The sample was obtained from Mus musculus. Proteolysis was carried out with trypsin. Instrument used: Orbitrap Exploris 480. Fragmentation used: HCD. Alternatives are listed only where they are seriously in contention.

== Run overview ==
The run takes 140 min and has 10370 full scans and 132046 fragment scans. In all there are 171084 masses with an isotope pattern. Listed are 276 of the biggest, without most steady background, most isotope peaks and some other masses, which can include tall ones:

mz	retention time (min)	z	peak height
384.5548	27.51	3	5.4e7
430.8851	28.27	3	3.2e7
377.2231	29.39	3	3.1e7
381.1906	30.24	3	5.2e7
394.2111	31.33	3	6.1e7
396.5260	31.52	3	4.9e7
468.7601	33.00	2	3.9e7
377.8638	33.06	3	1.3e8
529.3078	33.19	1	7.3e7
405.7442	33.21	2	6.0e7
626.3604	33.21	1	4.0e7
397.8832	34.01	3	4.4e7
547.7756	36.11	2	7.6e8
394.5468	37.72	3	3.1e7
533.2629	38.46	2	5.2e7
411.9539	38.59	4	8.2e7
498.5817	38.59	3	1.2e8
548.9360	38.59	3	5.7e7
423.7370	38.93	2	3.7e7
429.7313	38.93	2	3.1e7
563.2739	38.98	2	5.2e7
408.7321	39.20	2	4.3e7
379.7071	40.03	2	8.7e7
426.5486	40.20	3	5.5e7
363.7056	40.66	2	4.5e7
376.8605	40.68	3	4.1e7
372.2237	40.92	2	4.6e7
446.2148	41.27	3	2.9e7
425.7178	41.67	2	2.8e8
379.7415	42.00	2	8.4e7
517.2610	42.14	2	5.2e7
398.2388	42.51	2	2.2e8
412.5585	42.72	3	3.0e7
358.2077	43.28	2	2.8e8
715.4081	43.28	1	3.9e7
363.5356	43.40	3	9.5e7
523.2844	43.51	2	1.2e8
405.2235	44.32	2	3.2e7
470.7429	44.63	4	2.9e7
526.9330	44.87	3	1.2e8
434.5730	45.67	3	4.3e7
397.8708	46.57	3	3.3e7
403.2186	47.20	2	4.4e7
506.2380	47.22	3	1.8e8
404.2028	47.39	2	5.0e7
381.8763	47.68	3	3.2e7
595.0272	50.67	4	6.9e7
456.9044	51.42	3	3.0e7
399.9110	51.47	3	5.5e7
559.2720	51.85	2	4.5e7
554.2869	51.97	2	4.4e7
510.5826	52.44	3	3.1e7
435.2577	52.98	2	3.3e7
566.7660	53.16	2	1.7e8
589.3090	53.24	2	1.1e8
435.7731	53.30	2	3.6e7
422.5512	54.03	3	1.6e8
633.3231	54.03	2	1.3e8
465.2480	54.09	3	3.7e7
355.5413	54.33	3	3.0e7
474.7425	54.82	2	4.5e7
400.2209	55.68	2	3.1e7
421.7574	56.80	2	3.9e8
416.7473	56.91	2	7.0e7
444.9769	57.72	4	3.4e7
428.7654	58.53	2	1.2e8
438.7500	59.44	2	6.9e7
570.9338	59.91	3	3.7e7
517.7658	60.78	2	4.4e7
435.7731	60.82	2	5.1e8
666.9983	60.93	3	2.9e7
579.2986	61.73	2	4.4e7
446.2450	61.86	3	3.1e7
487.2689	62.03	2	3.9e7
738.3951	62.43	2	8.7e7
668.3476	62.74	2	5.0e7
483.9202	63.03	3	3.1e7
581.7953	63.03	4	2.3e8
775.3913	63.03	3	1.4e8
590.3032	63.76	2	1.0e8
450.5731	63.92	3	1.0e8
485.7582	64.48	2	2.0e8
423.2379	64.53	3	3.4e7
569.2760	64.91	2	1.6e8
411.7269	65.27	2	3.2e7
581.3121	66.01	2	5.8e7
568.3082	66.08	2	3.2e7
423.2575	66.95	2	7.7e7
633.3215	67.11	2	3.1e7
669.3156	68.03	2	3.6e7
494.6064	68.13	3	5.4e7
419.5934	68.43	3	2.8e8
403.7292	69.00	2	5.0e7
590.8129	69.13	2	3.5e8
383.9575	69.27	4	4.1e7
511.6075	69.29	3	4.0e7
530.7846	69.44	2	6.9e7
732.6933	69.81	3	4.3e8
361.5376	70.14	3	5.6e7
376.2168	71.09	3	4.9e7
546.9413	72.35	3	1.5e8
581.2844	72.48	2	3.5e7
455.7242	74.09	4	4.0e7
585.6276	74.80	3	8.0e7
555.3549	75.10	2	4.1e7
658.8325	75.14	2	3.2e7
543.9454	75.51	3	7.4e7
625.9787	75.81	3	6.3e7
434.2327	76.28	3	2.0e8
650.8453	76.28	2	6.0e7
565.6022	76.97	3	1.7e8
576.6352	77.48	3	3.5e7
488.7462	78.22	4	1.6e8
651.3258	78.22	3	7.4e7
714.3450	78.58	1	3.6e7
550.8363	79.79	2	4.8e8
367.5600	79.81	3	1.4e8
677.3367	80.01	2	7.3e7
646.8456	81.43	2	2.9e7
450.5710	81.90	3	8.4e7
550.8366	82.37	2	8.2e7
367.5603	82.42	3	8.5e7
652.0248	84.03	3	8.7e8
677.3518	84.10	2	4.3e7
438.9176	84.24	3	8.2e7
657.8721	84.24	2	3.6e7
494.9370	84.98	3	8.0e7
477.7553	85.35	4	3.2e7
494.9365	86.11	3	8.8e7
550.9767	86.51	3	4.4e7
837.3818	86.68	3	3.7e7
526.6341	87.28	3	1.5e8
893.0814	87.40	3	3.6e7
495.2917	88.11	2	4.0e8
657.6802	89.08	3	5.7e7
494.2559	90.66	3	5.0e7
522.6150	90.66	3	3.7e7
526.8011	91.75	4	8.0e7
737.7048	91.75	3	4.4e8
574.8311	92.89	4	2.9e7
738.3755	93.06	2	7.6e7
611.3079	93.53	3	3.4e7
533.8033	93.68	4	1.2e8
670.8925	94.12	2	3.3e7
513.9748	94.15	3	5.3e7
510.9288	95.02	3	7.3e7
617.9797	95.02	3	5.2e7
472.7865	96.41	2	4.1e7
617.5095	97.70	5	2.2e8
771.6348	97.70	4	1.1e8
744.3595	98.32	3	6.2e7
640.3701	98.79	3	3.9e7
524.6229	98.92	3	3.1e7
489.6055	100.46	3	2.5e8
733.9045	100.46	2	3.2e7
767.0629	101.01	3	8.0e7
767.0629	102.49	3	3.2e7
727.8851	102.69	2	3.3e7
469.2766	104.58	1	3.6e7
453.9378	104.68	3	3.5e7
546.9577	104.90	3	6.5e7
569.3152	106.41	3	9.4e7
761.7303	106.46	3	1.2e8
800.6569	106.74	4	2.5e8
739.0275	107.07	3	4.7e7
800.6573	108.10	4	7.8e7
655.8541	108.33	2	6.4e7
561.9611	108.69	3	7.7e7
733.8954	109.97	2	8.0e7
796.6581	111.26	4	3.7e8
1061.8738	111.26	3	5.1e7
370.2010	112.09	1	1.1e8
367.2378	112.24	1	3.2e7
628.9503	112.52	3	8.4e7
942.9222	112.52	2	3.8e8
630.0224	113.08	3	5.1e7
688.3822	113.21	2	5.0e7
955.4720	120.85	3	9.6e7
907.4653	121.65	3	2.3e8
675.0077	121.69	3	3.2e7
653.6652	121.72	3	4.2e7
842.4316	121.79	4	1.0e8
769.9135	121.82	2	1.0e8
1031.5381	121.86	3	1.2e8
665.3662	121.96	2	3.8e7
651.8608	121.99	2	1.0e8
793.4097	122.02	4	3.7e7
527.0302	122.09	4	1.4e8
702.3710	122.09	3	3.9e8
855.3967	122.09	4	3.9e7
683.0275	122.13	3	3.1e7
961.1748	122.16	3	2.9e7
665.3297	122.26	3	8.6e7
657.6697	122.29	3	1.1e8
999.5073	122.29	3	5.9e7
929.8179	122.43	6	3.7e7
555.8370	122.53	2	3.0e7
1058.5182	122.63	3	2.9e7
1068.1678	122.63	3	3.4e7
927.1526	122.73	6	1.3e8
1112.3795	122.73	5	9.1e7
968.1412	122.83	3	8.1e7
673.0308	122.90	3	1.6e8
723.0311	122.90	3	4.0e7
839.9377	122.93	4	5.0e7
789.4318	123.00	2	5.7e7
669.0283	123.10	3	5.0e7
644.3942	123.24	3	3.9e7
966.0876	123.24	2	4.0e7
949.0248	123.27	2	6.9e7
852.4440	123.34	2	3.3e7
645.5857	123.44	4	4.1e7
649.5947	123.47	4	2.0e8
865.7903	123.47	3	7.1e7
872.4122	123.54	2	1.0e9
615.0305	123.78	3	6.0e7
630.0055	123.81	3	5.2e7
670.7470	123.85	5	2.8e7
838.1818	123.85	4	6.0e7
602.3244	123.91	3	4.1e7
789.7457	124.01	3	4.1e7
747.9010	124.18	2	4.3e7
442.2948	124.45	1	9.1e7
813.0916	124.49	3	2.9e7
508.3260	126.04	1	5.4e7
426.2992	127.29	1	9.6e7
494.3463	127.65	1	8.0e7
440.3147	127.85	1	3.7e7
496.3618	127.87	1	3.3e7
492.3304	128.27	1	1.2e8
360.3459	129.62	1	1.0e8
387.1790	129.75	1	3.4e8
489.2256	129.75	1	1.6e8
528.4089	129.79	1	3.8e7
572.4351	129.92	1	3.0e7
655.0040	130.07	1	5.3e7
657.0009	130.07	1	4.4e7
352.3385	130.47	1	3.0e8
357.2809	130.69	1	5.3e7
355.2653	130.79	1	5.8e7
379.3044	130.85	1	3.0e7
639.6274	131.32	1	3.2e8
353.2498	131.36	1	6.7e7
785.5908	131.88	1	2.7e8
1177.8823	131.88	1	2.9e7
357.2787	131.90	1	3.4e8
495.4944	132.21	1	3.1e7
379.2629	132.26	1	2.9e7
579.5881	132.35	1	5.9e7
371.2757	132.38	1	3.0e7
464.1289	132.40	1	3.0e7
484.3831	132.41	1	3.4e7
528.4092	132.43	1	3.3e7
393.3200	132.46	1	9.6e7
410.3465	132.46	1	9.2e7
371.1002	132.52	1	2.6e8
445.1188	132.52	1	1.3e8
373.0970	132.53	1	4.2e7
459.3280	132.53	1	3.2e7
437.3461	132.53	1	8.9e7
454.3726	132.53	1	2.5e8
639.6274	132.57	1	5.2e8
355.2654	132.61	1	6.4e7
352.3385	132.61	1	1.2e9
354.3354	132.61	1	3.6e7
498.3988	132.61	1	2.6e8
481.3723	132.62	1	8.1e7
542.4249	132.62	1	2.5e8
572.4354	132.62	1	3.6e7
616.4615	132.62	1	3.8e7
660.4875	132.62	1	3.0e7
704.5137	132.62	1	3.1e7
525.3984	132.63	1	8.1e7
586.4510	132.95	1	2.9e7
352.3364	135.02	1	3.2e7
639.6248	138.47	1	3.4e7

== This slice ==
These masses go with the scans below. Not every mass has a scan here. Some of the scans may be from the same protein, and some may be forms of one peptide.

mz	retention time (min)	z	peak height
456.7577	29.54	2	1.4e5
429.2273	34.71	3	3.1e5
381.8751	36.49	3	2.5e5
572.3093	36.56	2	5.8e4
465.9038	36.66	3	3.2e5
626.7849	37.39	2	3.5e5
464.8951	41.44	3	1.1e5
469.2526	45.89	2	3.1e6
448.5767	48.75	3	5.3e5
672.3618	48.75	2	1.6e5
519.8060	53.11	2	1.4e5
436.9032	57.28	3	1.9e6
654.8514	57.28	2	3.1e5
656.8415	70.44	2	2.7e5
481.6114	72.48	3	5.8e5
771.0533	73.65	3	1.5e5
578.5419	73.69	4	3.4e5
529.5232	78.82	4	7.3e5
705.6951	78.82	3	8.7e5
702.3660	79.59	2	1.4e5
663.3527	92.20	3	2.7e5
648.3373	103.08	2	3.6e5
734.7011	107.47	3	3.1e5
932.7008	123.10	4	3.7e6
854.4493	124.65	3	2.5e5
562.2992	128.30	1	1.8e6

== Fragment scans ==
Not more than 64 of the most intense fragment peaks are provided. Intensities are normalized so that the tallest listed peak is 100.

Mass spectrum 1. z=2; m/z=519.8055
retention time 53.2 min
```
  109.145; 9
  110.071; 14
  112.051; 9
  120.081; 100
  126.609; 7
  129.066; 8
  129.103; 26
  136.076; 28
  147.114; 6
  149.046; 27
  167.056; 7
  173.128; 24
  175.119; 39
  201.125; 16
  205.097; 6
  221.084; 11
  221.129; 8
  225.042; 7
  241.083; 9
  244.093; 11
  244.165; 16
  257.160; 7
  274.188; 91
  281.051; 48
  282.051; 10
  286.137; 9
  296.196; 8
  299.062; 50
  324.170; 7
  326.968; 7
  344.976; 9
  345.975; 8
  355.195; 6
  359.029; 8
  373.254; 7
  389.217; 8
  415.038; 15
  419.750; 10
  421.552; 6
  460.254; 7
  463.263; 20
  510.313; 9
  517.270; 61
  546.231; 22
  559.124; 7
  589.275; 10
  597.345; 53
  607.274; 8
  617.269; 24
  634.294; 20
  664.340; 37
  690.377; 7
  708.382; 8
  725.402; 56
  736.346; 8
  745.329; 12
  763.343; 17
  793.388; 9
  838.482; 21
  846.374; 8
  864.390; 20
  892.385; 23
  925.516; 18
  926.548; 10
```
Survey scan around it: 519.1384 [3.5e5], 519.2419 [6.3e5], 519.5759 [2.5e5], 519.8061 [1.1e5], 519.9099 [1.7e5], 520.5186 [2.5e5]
Assigned peaks: 175.12 y(1) | 274.19 y(2) | 373.25 y(3) | 510.31 y(4) | 597.35 y(5) | 725.40 y(6) | 838.48 y(7) | 419.75 y(7)^2+ | 925.52 y(8) | 463.26 y(8)^2+ | 201.13 b(2) | 257.16 y(2)-NH3 | 708.38 y(6)-NH3 | 296.20 b(3)-H2O | 173.13 a(2) | 110.07 immonium H
Best hit: LSIQSHVVR 0.99
Protein: Pyridoxal kinase (Pdxk, Q8K183)

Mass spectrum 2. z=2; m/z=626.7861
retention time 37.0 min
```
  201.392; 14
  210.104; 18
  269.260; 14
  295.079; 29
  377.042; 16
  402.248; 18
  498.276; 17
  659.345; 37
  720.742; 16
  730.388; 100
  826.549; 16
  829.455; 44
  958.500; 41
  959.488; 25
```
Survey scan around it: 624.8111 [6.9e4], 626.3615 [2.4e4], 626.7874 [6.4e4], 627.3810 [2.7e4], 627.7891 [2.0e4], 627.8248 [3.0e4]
Assigned peaks: 402.25 y(3) | 659.35 y(6) | 730.39 y(7) | 829.46 y(8) | 958.50 y(9) | 295.08 b(2)
Best hit: M(+15.99)M(+15.99)EVAAADVQR 0.99
Protein: Cytosolic non-specific dipeptidase (Cndp2, Q9D1A2)

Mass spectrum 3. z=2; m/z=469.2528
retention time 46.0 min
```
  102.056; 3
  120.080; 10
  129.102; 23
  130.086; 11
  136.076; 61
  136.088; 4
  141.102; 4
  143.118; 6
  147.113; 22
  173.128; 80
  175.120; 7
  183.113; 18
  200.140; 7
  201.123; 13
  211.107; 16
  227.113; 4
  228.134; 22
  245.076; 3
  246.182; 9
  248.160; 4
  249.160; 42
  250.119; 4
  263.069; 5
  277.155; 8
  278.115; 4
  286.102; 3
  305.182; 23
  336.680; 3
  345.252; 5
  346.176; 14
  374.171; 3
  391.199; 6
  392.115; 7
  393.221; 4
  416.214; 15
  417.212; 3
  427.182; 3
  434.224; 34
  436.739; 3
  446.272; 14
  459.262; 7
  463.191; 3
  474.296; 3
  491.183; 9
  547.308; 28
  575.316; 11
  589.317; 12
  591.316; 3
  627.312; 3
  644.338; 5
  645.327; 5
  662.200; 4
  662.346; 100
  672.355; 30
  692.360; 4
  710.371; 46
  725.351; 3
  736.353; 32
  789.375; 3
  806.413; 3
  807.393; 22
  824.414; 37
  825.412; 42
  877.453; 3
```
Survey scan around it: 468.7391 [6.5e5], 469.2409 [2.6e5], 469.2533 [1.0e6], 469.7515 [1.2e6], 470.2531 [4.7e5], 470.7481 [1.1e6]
Assigned peaks: 147.11 y(1) | 248.16 y(2) | 305.18 y(3) | 434.22 y(4) | 547.31 y(5) | 710.37 y(6) | 824.41 y(7) | 228.13 b(2) | 391.20 b(3) | 129.10 y(1)-H2O | 130.09 y(1)-NH3 | 416.21 y(4)-H2O | 692.36 y(6)-H2O | 807.39 y(7)-NH3 | 211.11 b(2)-NH3 | 374.17 b(3)-NH3 | 200.14 a(2) | 102.06 immonium E | 136.08 immonium Y
Best hit: LNYIEGTK 0.99
Protein: Cytosolic non-specific dipeptidase (Cndp2, Q9D1A2)

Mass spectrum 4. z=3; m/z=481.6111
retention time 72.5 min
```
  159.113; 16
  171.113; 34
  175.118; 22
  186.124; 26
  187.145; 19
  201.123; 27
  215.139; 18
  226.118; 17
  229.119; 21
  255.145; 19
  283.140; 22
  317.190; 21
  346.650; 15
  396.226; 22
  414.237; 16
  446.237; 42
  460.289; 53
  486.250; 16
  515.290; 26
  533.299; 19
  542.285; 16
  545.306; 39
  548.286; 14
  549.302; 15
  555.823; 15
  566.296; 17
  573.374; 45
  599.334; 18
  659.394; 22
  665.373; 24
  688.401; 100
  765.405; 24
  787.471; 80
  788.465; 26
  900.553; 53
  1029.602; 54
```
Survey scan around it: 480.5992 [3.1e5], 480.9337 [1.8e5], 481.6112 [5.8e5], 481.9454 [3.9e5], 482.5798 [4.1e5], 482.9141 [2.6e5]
Assigned peaks: 460.29 y(4) | 573.37 y(5) | 688.40 y(6) | 787.47 y(7) | 900.55 y(8) | 1029.60 y(9) | 665.37 y(13)^2+ | 171.11 b(2) | 414.24 b(5) | 396.23 b(5)-H2O | 186.12 int(GK) | 201.12 int(VE-CO) | 229.12 int(VE)
Best hit: LGGSVELVDIGKQK 0.99
Protein: Cytosolic non-specific dipeptidase (Cndp2, Q9D1A2)

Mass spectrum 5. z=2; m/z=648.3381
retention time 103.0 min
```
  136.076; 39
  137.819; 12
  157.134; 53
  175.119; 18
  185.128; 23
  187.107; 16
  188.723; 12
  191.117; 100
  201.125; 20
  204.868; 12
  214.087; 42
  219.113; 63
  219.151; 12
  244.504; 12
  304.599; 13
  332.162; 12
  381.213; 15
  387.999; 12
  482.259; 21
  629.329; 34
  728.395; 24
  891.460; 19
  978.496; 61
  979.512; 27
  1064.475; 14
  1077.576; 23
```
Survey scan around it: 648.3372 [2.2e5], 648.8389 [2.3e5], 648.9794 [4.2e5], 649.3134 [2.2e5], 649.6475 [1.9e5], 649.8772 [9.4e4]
Assigned peaks: 381.21 y(3) | 482.26 y(4) | 629.33 y(5) | 728.40 y(6) | 891.46 y(7) | 978.50 y(8) | 219.11 b(2) | 201.13 y(2)-NH3 | 191.12 a(2) | 187.11 int(VS) | 136.08 immonium Y
Best hit: AFVSYVFTYAK 0.99
Protein: Guanylate-binding protein 9 (Gbp9, Q8BTS3)

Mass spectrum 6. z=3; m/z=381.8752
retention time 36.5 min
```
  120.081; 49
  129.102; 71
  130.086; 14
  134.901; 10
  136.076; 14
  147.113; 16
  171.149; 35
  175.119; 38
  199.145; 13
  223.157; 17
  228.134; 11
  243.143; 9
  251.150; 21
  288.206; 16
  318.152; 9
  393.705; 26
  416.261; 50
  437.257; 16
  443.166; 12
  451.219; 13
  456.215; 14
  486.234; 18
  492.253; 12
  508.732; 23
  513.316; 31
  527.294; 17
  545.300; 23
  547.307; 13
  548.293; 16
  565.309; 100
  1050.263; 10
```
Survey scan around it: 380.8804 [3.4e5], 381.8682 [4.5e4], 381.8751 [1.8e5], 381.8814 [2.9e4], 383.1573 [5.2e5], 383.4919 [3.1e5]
Assigned peaks: 175.12 y(1) | 288.21 y(2) | 416.26 y(3) | 545.30 y(4) | 243.14 b(2) | 486.23 b(4) | 527.29 y(4)-H2O
Best hit: NKENLEQLR 0.85; alternatively NKENIEQLR 0.15
Protein: Guanylate-binding protein 9 (Gbp9, Q8BTS3)

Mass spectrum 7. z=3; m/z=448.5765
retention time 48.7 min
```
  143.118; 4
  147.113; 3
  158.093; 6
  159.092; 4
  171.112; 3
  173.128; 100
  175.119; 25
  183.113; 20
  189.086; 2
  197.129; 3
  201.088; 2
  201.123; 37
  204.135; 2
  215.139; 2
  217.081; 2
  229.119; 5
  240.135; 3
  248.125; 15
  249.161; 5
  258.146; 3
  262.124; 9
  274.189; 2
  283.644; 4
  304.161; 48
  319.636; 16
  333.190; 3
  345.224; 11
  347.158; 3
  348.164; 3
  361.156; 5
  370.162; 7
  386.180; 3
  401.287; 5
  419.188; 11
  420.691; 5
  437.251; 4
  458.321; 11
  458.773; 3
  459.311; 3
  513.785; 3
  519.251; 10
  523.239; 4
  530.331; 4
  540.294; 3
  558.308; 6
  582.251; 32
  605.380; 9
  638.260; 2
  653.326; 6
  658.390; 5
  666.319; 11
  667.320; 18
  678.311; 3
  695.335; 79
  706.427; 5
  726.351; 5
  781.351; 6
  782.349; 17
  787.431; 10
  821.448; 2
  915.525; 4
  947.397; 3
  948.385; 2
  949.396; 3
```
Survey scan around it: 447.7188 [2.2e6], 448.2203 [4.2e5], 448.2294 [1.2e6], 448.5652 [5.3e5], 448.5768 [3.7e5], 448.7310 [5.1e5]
Assigned peaks: 175.12 y(1) | 401.29 y(3) | 530.33 y(4) | 658.39 y(5) | 787.43 y(6) | 915.53 y(7) | 558.31 y(9)^2+ | 229.12 b(2) | 158.09 y(1)-NH3 | 513.79 y(8)-H2O^2+ | 201.12 a(2)
Best hit: EVAEKEQELLR 0.99
Protein: Guanylate-binding protein 9 (Gbp9, Q8BTS3)
Probably co-isolated: NRDHDTFLAVR, charge 3, m/z 448.57; its peaks: 274.19 y(2) | 345.22 y(3) | 386.18 b(3) | 523.24 b(4) | 605.38 y(5) | 638.26 b(5) | 706.43 y(6) | 821.45 y(7)

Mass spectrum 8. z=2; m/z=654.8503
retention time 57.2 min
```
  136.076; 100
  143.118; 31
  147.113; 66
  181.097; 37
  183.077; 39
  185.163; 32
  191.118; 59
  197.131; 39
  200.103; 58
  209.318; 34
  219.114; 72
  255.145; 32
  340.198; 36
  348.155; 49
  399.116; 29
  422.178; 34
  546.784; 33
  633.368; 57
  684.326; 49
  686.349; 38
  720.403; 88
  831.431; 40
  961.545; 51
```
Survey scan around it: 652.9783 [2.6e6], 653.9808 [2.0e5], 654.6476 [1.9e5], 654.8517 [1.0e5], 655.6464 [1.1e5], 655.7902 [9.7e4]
Assigned peaks: 147.11 y(1) | 633.37 y(5) | 720.40 y(6) | 961.55 y(8) | 219.11 b(2) | 348.16 b(3) | 831.43 y(7)-NH3 | 191.12 a(2) | 340.20 int(PNK)
Best hit: FAELQSPNKFK 0.99
Protein: Cytosolic non-specific dipeptidase (Cndp2, Q9D1A2)

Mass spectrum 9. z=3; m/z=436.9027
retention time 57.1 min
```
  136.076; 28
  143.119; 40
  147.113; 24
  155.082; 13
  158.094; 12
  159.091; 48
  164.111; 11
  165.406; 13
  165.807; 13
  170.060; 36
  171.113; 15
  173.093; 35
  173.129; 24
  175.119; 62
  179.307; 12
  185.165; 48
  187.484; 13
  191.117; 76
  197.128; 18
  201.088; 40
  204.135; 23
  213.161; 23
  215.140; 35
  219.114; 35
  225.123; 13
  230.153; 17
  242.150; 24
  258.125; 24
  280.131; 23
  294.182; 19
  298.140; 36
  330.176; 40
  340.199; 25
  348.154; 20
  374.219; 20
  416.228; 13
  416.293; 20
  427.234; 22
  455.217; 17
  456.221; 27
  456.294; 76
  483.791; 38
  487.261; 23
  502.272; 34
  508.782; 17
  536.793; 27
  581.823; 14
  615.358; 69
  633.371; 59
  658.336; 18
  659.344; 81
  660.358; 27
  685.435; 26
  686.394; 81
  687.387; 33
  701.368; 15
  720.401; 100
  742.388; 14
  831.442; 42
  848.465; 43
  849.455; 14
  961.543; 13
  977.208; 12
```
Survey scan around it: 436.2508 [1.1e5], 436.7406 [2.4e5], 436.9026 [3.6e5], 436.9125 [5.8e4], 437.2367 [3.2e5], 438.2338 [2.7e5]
The same neutral mass as scan 8, in a different charge state and at about the same time. Shared peaks include that scan's b(2), b(3), y(1), y(5), y(6) and y(8).
Assigned peaks: 147.11 y(1) | 294.18 y(2) | 633.37 y(5) | 720.40 y(6) | 848.47 y(7) | 961.54 y(8) | 219.11 b(2) | 348.15 b(3) | 831.44 y(7)-NH3 | 416.23 y(7)-NH3^2+ | 536.79 y(9)-H2O^2+ | 191.12 a(2) | 340.20 int(PNK)
Best hit: FAELQSPNKFK 0.99
Protein: Cytosolic non-specific dipeptidase (Cndp2, Q9D1A2)

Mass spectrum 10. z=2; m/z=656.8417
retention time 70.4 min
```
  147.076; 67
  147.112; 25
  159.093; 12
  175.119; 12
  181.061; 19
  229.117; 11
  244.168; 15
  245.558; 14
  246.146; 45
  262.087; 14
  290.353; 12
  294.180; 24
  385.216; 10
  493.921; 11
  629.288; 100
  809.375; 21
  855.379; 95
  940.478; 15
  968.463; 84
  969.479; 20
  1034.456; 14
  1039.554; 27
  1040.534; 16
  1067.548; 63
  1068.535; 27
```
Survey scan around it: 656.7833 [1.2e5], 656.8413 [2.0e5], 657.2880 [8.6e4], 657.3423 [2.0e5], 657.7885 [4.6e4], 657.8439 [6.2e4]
Assigned peaks: 147.08 y(1) | 246.15 y(2) | 385.22 b(3) | 629.29 b(5) | 855.38 b(7) | 968.46 b(8) | 1067.55 b(9) | 229.12 y(2)-NH3 | 940.48 a(8)
Best hit: RDIEDPEIVVQ 0.99
Protein: Pyridoxal kinase (Pdxk, Q8K183)

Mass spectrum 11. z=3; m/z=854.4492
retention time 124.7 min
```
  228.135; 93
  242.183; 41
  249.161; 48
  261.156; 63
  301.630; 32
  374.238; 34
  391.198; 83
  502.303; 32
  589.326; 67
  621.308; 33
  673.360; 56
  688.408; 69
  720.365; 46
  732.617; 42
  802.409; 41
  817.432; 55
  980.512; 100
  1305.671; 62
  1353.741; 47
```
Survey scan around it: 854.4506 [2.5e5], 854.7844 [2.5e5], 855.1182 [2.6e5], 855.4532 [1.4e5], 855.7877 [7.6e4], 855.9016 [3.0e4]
Assigned peaks: 261.16 y(2) | 374.24 y(3) | 502.30 y(4) | 589.33 y(5) | 688.41 y(6) | 817.43 y(7) | 980.51 y(8) | 228.14 b(2) | 391.20 b(3) | 1305.67 b(12)
Best hit: LNYIEGTKMLAAYLYEVSQLKN 0.90
Protein: Cytosolic non-specific dipeptidase (Cndp2, Q9D1A2)

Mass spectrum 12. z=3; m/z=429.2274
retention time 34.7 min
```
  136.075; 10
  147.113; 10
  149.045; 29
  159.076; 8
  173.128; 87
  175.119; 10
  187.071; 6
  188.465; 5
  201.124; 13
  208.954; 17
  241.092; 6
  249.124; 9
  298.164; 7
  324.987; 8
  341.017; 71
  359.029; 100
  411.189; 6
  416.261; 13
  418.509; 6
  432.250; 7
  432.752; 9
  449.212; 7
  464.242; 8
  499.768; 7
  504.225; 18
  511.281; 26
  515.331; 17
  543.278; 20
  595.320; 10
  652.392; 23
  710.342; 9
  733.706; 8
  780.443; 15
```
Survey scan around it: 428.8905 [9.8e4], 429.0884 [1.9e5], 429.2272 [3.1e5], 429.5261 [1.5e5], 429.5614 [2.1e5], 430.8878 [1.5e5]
Assigned peaks: 175.12 y(1) | 416.26 y(3) | 515.33 y(4) | 652.39 y(5) | 780.44 y(6) | 464.24 y(7)^2+ | 499.77 y(8)^2+ | 543.28 y(9)^2+ | 201.12 b(2) | 432.25 y(7)-CH4SO^2+ | 511.28 y(9)-CH4SO^2+ | 173.13 a(2)
Best hit: TVSAM(+15.99)QHVLQR 0.99
Protein: Pyridoxal kinase (Pdxk, Q8K183)

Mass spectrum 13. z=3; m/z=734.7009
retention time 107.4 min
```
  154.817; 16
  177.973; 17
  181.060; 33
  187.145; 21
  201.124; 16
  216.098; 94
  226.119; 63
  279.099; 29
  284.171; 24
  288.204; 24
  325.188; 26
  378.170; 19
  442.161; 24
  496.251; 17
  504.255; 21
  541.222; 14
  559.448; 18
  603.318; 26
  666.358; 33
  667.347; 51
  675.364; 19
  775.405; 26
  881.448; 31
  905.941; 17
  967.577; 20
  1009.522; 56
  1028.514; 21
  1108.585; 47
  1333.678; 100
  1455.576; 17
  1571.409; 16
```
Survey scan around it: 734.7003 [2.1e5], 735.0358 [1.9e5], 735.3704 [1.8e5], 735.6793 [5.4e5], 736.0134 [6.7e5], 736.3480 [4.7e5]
Assigned peaks: 284.17 y(2) | 504.26 y(4) | 603.32 y(5) | 775.41 y(7) | 1009.52 y(9) | 1108.59 y(10) | 1333.68 y(12) | 667.35 y(12)^2+ | 216.10 b(2) | 1028.51 b(18)^2+ | 496.25 y(9)-H2O^2+ | 226.12 int(PQ) | 279.10 int(YD) | 325.19 int(PQV) | 442.16 int(YDY)
Best hit: SQYDYVLPQVSFTAVGYHK 0.99
Protein: BOS complex subunit NOMO1 (Nomo1, Q6GQT9)

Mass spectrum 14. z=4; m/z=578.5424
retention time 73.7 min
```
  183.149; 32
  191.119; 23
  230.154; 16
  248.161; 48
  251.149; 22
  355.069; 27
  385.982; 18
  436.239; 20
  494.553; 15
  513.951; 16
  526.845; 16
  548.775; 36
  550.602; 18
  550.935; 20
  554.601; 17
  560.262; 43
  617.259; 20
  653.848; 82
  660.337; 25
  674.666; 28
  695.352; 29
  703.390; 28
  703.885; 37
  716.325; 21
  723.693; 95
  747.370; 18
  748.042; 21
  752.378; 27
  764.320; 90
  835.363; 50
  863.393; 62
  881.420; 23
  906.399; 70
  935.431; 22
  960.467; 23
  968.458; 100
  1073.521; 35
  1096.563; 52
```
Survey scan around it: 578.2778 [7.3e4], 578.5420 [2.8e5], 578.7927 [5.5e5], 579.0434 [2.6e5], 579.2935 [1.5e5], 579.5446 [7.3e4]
Assigned peaks: 248.16 y(2) | 752.38 y(6) | 881.42 y(7) | 968.46 y(8) | 1096.56 y(9) | 548.78 y(9)^2+ | 653.85 y(11)^2+ | 436.24 y(11)^3+ | 703.39 y(12)^2+ | 674.67 y(17)^3+ | 723.69 y(18)^3+ | 747.37 y(19)^3+ | 906.40 b(8) | 230.15 y(2)-H2O
Best hit: AAFERESDVPLKSEEFEVTK 0.99
Protein: Myeloid-derived growth factor (Mydgf, Q9CPT4)

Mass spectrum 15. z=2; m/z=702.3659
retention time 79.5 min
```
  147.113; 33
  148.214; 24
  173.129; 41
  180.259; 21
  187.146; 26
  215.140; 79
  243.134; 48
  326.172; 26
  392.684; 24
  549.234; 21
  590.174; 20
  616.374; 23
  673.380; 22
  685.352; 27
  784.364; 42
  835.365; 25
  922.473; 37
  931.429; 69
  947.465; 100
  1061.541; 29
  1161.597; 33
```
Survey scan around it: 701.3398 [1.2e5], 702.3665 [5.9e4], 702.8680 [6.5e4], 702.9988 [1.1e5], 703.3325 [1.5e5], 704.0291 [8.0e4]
Assigned peaks: 147.11 y(1) | 616.37 y(5) | 947.47 y(8) | 1161.60 y(10) | 243.13 b(2) | 326.17 b(3)-H2O | 215.14 a(2)
Best hit: LETISEDQLDLK 0.90
Protein: Guanylate-binding protein 9 (Gbp9, Q8BTS3)

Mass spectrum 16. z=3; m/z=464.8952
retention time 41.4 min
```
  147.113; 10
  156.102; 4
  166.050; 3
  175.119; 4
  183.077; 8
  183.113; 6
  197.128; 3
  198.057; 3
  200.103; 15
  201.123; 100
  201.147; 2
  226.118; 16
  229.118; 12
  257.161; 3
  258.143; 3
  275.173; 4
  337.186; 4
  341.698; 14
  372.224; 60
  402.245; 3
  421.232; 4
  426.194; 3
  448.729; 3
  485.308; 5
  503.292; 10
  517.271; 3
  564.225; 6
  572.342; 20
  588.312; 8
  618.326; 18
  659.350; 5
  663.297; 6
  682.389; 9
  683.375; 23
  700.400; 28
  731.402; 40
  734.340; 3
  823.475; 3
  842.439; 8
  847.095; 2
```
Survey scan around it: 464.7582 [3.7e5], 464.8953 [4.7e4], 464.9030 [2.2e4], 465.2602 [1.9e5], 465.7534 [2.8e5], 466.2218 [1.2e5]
Assigned peaks: 175.12 y(1) | 402.25 y(3) | 517.27 y(4) | 588.31 y(5) | 659.35 y(6) | 564.23 b(4) | 663.30 b(5) | 734.34 b(6)
Best hit: RMM(+15.99)EVAAADVQR 0.50; alternatively RM(+15.99)MEVAAADVQR 0.40
Protein: Cytosolic non-specific dipeptidase (Cndp2, Q9D1A2)

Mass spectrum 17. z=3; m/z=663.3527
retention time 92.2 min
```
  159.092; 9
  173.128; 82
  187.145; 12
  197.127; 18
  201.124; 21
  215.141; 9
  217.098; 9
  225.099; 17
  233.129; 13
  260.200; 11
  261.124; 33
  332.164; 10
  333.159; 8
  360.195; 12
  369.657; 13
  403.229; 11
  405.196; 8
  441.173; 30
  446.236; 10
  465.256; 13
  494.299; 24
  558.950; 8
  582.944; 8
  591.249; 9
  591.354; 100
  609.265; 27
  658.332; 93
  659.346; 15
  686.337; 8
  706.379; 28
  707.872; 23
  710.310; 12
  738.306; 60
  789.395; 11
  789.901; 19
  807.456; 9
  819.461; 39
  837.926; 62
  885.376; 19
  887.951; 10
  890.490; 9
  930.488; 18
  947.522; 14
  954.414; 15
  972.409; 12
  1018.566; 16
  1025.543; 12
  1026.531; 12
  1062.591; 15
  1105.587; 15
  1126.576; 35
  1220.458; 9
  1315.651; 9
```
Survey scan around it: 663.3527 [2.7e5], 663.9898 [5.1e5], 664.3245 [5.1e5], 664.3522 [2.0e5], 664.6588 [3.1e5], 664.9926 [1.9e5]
Assigned peaks: 1315.65 y(11) | 658.33 y(11)^2+ | 707.87 y(12)^2+ | 789.40 y(13)^2+ | 837.93 y(14)^2+ | 558.95 y(14)^3+ | 215.14 b(2) | 197.13 b(2)-H2O | 187.15 a(2) | 789.90 y(13)^2+ isotope
Best hit: LTVPYVPQVTDEDRLSR 0.90
Protein: Protein EFR3 homolog A (Efr3a, Q8BG67)
Probably co-isolated: SHSEPAEFSAQLDPSFIK, charge 3, m/z 663.99; its peaks: 225.10 b(2) | 441.17 b(4) | 494.30 y(4) | 609.27 b(6) | 706.38 y(6) | 738.31 b(7) | 819.46 y(7) | 885.38 b(8) | 947.52 y(8) | 972.41 b(9) | 1105.59 y(10)

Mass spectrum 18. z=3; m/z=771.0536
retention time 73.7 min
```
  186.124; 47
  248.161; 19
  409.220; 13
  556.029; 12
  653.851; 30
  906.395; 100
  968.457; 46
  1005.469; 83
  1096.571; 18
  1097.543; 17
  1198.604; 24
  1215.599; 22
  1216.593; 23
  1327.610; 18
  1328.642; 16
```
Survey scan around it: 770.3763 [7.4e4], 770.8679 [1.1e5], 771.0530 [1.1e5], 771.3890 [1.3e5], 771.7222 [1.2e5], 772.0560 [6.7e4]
Same neutral mass as scan 14, in a different charge state and at about the same time. The peaks in common include scan 14's b(8), y(2), y(8), y(9) and y(11)^2+.
Assigned peaks: 248.16 y(2) | 968.46 y(8) | 1096.57 y(9) | 653.85 y(11)^2+ | 906.40 b(8) | 1005.47 b(9) | 1215.60 b(11) | 1216.59 b(11) isotope
Best hit: AAFERESDVPLKSEEFEVTK 0.90
Protein: Myeloid-derived growth factor (Mydgf, Q9CPT4)

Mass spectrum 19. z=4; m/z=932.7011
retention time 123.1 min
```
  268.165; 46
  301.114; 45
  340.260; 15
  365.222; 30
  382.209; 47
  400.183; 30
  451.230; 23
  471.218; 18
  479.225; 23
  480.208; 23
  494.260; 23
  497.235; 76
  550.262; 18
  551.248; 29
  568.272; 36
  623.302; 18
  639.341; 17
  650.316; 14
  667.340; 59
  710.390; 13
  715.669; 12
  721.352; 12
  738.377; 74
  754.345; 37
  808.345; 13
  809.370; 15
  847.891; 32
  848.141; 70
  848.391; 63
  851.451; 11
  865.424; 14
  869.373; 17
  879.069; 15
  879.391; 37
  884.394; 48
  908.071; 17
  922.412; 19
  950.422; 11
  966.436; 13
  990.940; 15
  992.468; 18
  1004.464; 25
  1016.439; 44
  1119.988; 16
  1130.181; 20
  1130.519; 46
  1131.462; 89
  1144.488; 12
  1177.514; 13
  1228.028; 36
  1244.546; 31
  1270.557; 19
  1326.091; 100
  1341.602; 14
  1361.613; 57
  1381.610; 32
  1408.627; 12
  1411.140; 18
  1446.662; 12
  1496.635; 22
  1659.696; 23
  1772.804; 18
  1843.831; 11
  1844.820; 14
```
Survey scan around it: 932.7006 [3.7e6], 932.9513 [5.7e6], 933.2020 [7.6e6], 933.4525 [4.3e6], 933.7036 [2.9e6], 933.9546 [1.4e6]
Assigned peaks: 365.22 y(3) | 494.26 y(4) | 623.30 y(5) | 754.35 y(6) | 869.37 y(7) | 1016.44 y(8) | 1131.46 y(9) | 1244.55 y(10) | 1381.61 y(11) | 1496.64 y(12) | 1659.70 y(13) | 1772.80 y(14) | 1843.83 y(15) | 922.41 y(15)^2+ | 990.94 y(16)^2+ | 1119.99 y(18)^2+ | 1177.51 y(19)^2+ | 1228.03 y(20)^2+ | 1326.09 y(22)^2+ | 884.39 y(22)^3+ | 1361.61 y(23)^2+ | 908.07 y(23)^3+ | 1411.14 y(24)^2+ | 1446.66 y(25)^2+ | 1130.18 y(30)^3+ | 847.89 y(30)^4+ | 340.26 b(3) | 268.17 int(IPG) | 301.11 int(NDA) | 382.21 int(PGIN) | 400.18 int(GIND) | 451.23 int(EHAL) | 497.24 int(PGIND) | 568.27 int(PGINDA) | 848.14 y(30)^4+ isotope | 848.39 y(30)^4+ 2nd isotope | 1130.52 y(30)^3+ isotope | 1844.82 y(15) isotope
Best hit: ILIPGINDAVAPVTDEEHALYDHIDFDMEEFAK 0.99
Protein: Cytosolic non-specific dipeptidase (Cndp2, Q9D1A2)

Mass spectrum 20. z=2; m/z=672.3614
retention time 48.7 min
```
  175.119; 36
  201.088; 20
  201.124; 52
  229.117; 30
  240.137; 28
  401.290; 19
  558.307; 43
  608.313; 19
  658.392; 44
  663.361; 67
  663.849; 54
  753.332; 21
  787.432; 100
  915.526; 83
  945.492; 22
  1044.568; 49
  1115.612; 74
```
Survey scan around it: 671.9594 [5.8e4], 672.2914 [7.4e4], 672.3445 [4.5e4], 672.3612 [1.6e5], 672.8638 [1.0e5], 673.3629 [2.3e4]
Same neutral mass as scan 7, in a different charge state and at about the same time. Recurring here: scan 7's b(2), y(1), y(3), y(5), y(6), y(7) and y(9)^2+.
Assigned peaks: 175.12 y(1) | 401.29 y(3) | 658.39 y(5) | 787.43 y(6) | 915.53 y(7) | 1044.57 y(8) | 1115.61 y(9) | 558.31 y(9)^2+ | 229.12 b(2) | 201.12 a(2) | 663.36 precursor-H2O^2+ | 663.85 precursor-NH3^2+ | 201.09 int(AE)
Best hit: EVAEKEQELLR 0.99
Protein: Guanylate-binding protein 9 (Gbp9, Q8BTS3)

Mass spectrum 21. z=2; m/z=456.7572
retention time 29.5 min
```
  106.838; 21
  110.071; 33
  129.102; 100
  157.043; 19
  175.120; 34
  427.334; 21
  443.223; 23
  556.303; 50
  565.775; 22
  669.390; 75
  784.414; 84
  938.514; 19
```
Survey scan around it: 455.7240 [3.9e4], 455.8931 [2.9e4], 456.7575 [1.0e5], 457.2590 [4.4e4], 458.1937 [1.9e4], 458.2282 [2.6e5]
Assigned peaks: 175.12 y(1) | 443.22 y(3) | 556.30 y(4) | 669.39 y(5) | 784.41 y(6) | 110.07 immonium H
Best hit: KDILMHR 0.99
Protein: Cytosolic non-specific dipeptidase (Cndp2, Q9D1A2)

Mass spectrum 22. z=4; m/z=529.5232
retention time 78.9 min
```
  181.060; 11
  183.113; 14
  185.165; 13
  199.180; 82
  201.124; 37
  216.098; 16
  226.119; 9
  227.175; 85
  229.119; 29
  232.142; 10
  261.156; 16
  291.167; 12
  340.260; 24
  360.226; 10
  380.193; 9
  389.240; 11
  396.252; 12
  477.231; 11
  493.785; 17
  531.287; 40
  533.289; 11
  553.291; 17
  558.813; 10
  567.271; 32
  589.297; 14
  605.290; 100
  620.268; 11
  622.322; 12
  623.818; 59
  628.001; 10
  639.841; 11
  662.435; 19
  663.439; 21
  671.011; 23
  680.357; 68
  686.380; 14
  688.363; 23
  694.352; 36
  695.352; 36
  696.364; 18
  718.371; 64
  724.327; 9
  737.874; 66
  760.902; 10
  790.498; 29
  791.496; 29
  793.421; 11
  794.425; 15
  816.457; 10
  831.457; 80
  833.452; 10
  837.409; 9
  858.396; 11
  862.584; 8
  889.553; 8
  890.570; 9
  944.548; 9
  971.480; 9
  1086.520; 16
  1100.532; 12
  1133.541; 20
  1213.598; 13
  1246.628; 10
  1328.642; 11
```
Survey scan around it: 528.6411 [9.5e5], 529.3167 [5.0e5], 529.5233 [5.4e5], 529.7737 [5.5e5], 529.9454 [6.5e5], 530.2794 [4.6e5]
Assigned peaks: 261.16 y(2) | 360.23 y(3) | 589.30 y(5) | 688.36 y(6) | 816.46 y(7) | 493.79 y(9)^2+ | 639.84 y(11)^2+ | 760.90 y(13)^2+ | 553.29 y(14)^3+ | 216.10 b(2) | 724.33 b(6) | 837.41 b(7)
Best hit: SQELHELYEGLKVNDVNK 0.90
Protein: Pyridoxal kinase (Pdxk, Q8K183)

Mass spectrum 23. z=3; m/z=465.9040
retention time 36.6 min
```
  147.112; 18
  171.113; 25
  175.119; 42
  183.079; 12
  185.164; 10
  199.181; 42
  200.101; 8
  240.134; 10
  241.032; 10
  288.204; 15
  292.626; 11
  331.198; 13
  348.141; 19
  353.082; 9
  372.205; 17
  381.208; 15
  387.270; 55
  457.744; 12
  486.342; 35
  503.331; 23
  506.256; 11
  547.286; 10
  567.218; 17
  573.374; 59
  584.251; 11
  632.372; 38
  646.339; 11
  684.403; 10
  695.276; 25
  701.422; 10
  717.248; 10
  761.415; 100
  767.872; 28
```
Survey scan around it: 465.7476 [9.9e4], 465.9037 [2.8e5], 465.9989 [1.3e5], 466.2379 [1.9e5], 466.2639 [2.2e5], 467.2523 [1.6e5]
Assigned peaks: 175.12 y(1) | 288.20 y(2) | 387.27 y(3) | 486.34 y(4) | 573.37 y(5) | 701.42 y(6) | 200.10 b(2) | 567.22 b(5) | 695.28 b(6) | 348.14 b(6)^2+ | 684.40 y(6)-NH3 | 183.08 b(2)-NH3
Best hit: AQHDDQQSVVLR 0.99
Protein: Arf-GAP with Rho-GAP domain, ANK repeat and PH domain-containing protein 3 (Arap3, Q8R5G7)

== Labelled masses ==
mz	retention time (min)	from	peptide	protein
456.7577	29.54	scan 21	KDILMHR	Cndp2
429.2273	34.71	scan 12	TVSAM(+15.99)QHVLQR	Pdxk
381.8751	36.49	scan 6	NKENLEQLR	Gbp9
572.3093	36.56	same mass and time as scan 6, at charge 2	NKENLEQLR	Gbp9
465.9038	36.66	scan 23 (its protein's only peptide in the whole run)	AQHDDQQSVVLR	Arap3 (rests on one peptide)
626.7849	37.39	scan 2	M(+15.99)M(+15.99)EVAAADVQR	Cndp2
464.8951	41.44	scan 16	RMM(+15.99)EVAAADVQR (site uncertain)	Cndp2
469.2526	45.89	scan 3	LNYIEGTK	Cndp2
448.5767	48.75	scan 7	EVAEKEQELLR	Gbp9
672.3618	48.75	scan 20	EVAEKEQELLR	Gbp9
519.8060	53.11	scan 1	LSIQSHVVR	Pdxk
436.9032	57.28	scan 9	FAELQSPNKFK	Cndp2
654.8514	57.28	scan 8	FAELQSPNKFK	Cndp2
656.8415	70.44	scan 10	RDIEDPEIVVQ	Pdxk
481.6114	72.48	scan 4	LGGSVELVDIGKQK	Cndp2
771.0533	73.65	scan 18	AAFERESDVPLKSEEFEVTK	Mydgf
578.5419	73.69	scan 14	AAFERESDVPLKSEEFEVTK	Mydgf
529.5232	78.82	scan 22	SQELHELYEGLKVNDVNK	Pdxk
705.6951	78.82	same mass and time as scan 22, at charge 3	SQELHELYEGLKVNDVNK	Pdxk
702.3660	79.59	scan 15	LETISEDQLDLK	Gbp9
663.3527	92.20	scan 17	LTVPYVPQVTDEDRLSR	Efr3a
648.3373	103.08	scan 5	AFVSYVFTYAK	Gbp9
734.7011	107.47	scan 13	SQYDYVLPQVSFTAVGYHK	Nomo1
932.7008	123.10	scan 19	ILIPGINDAVAPVTDEEHALYDHIDFDMEEFAK	Cndp2
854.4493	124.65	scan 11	LNYIEGTKMLAAYLYEVSQLKN	Cndp2
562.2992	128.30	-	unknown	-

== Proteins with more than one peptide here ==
- Scans 1, 10, 12 and 22: 4 peptides of Pyridoxal kinase (Pdxk, Q8K183). These scans cover residues 8-16, 59-76, 259-269 and 298-308 of its 312 residues.
- Scans 2, 3, 4, 8, 9, 11, 16, 19 and 21: 8 peptides of Cytosolic non-specific dipeptidase (Cndp2, Q9D1A2). These scans cover residues 43-68, 257-289, 302-308, 365-375 and 454-475 of its 475 residues.
- Scans 5, 6, 7, 15 and 20: 4 peptides of Guanylate-binding protein 9 (Gbp9, Q8BTS3). These scans cover residues 247-258, 265-275, 492-502 and 519-527 of its 619 residues.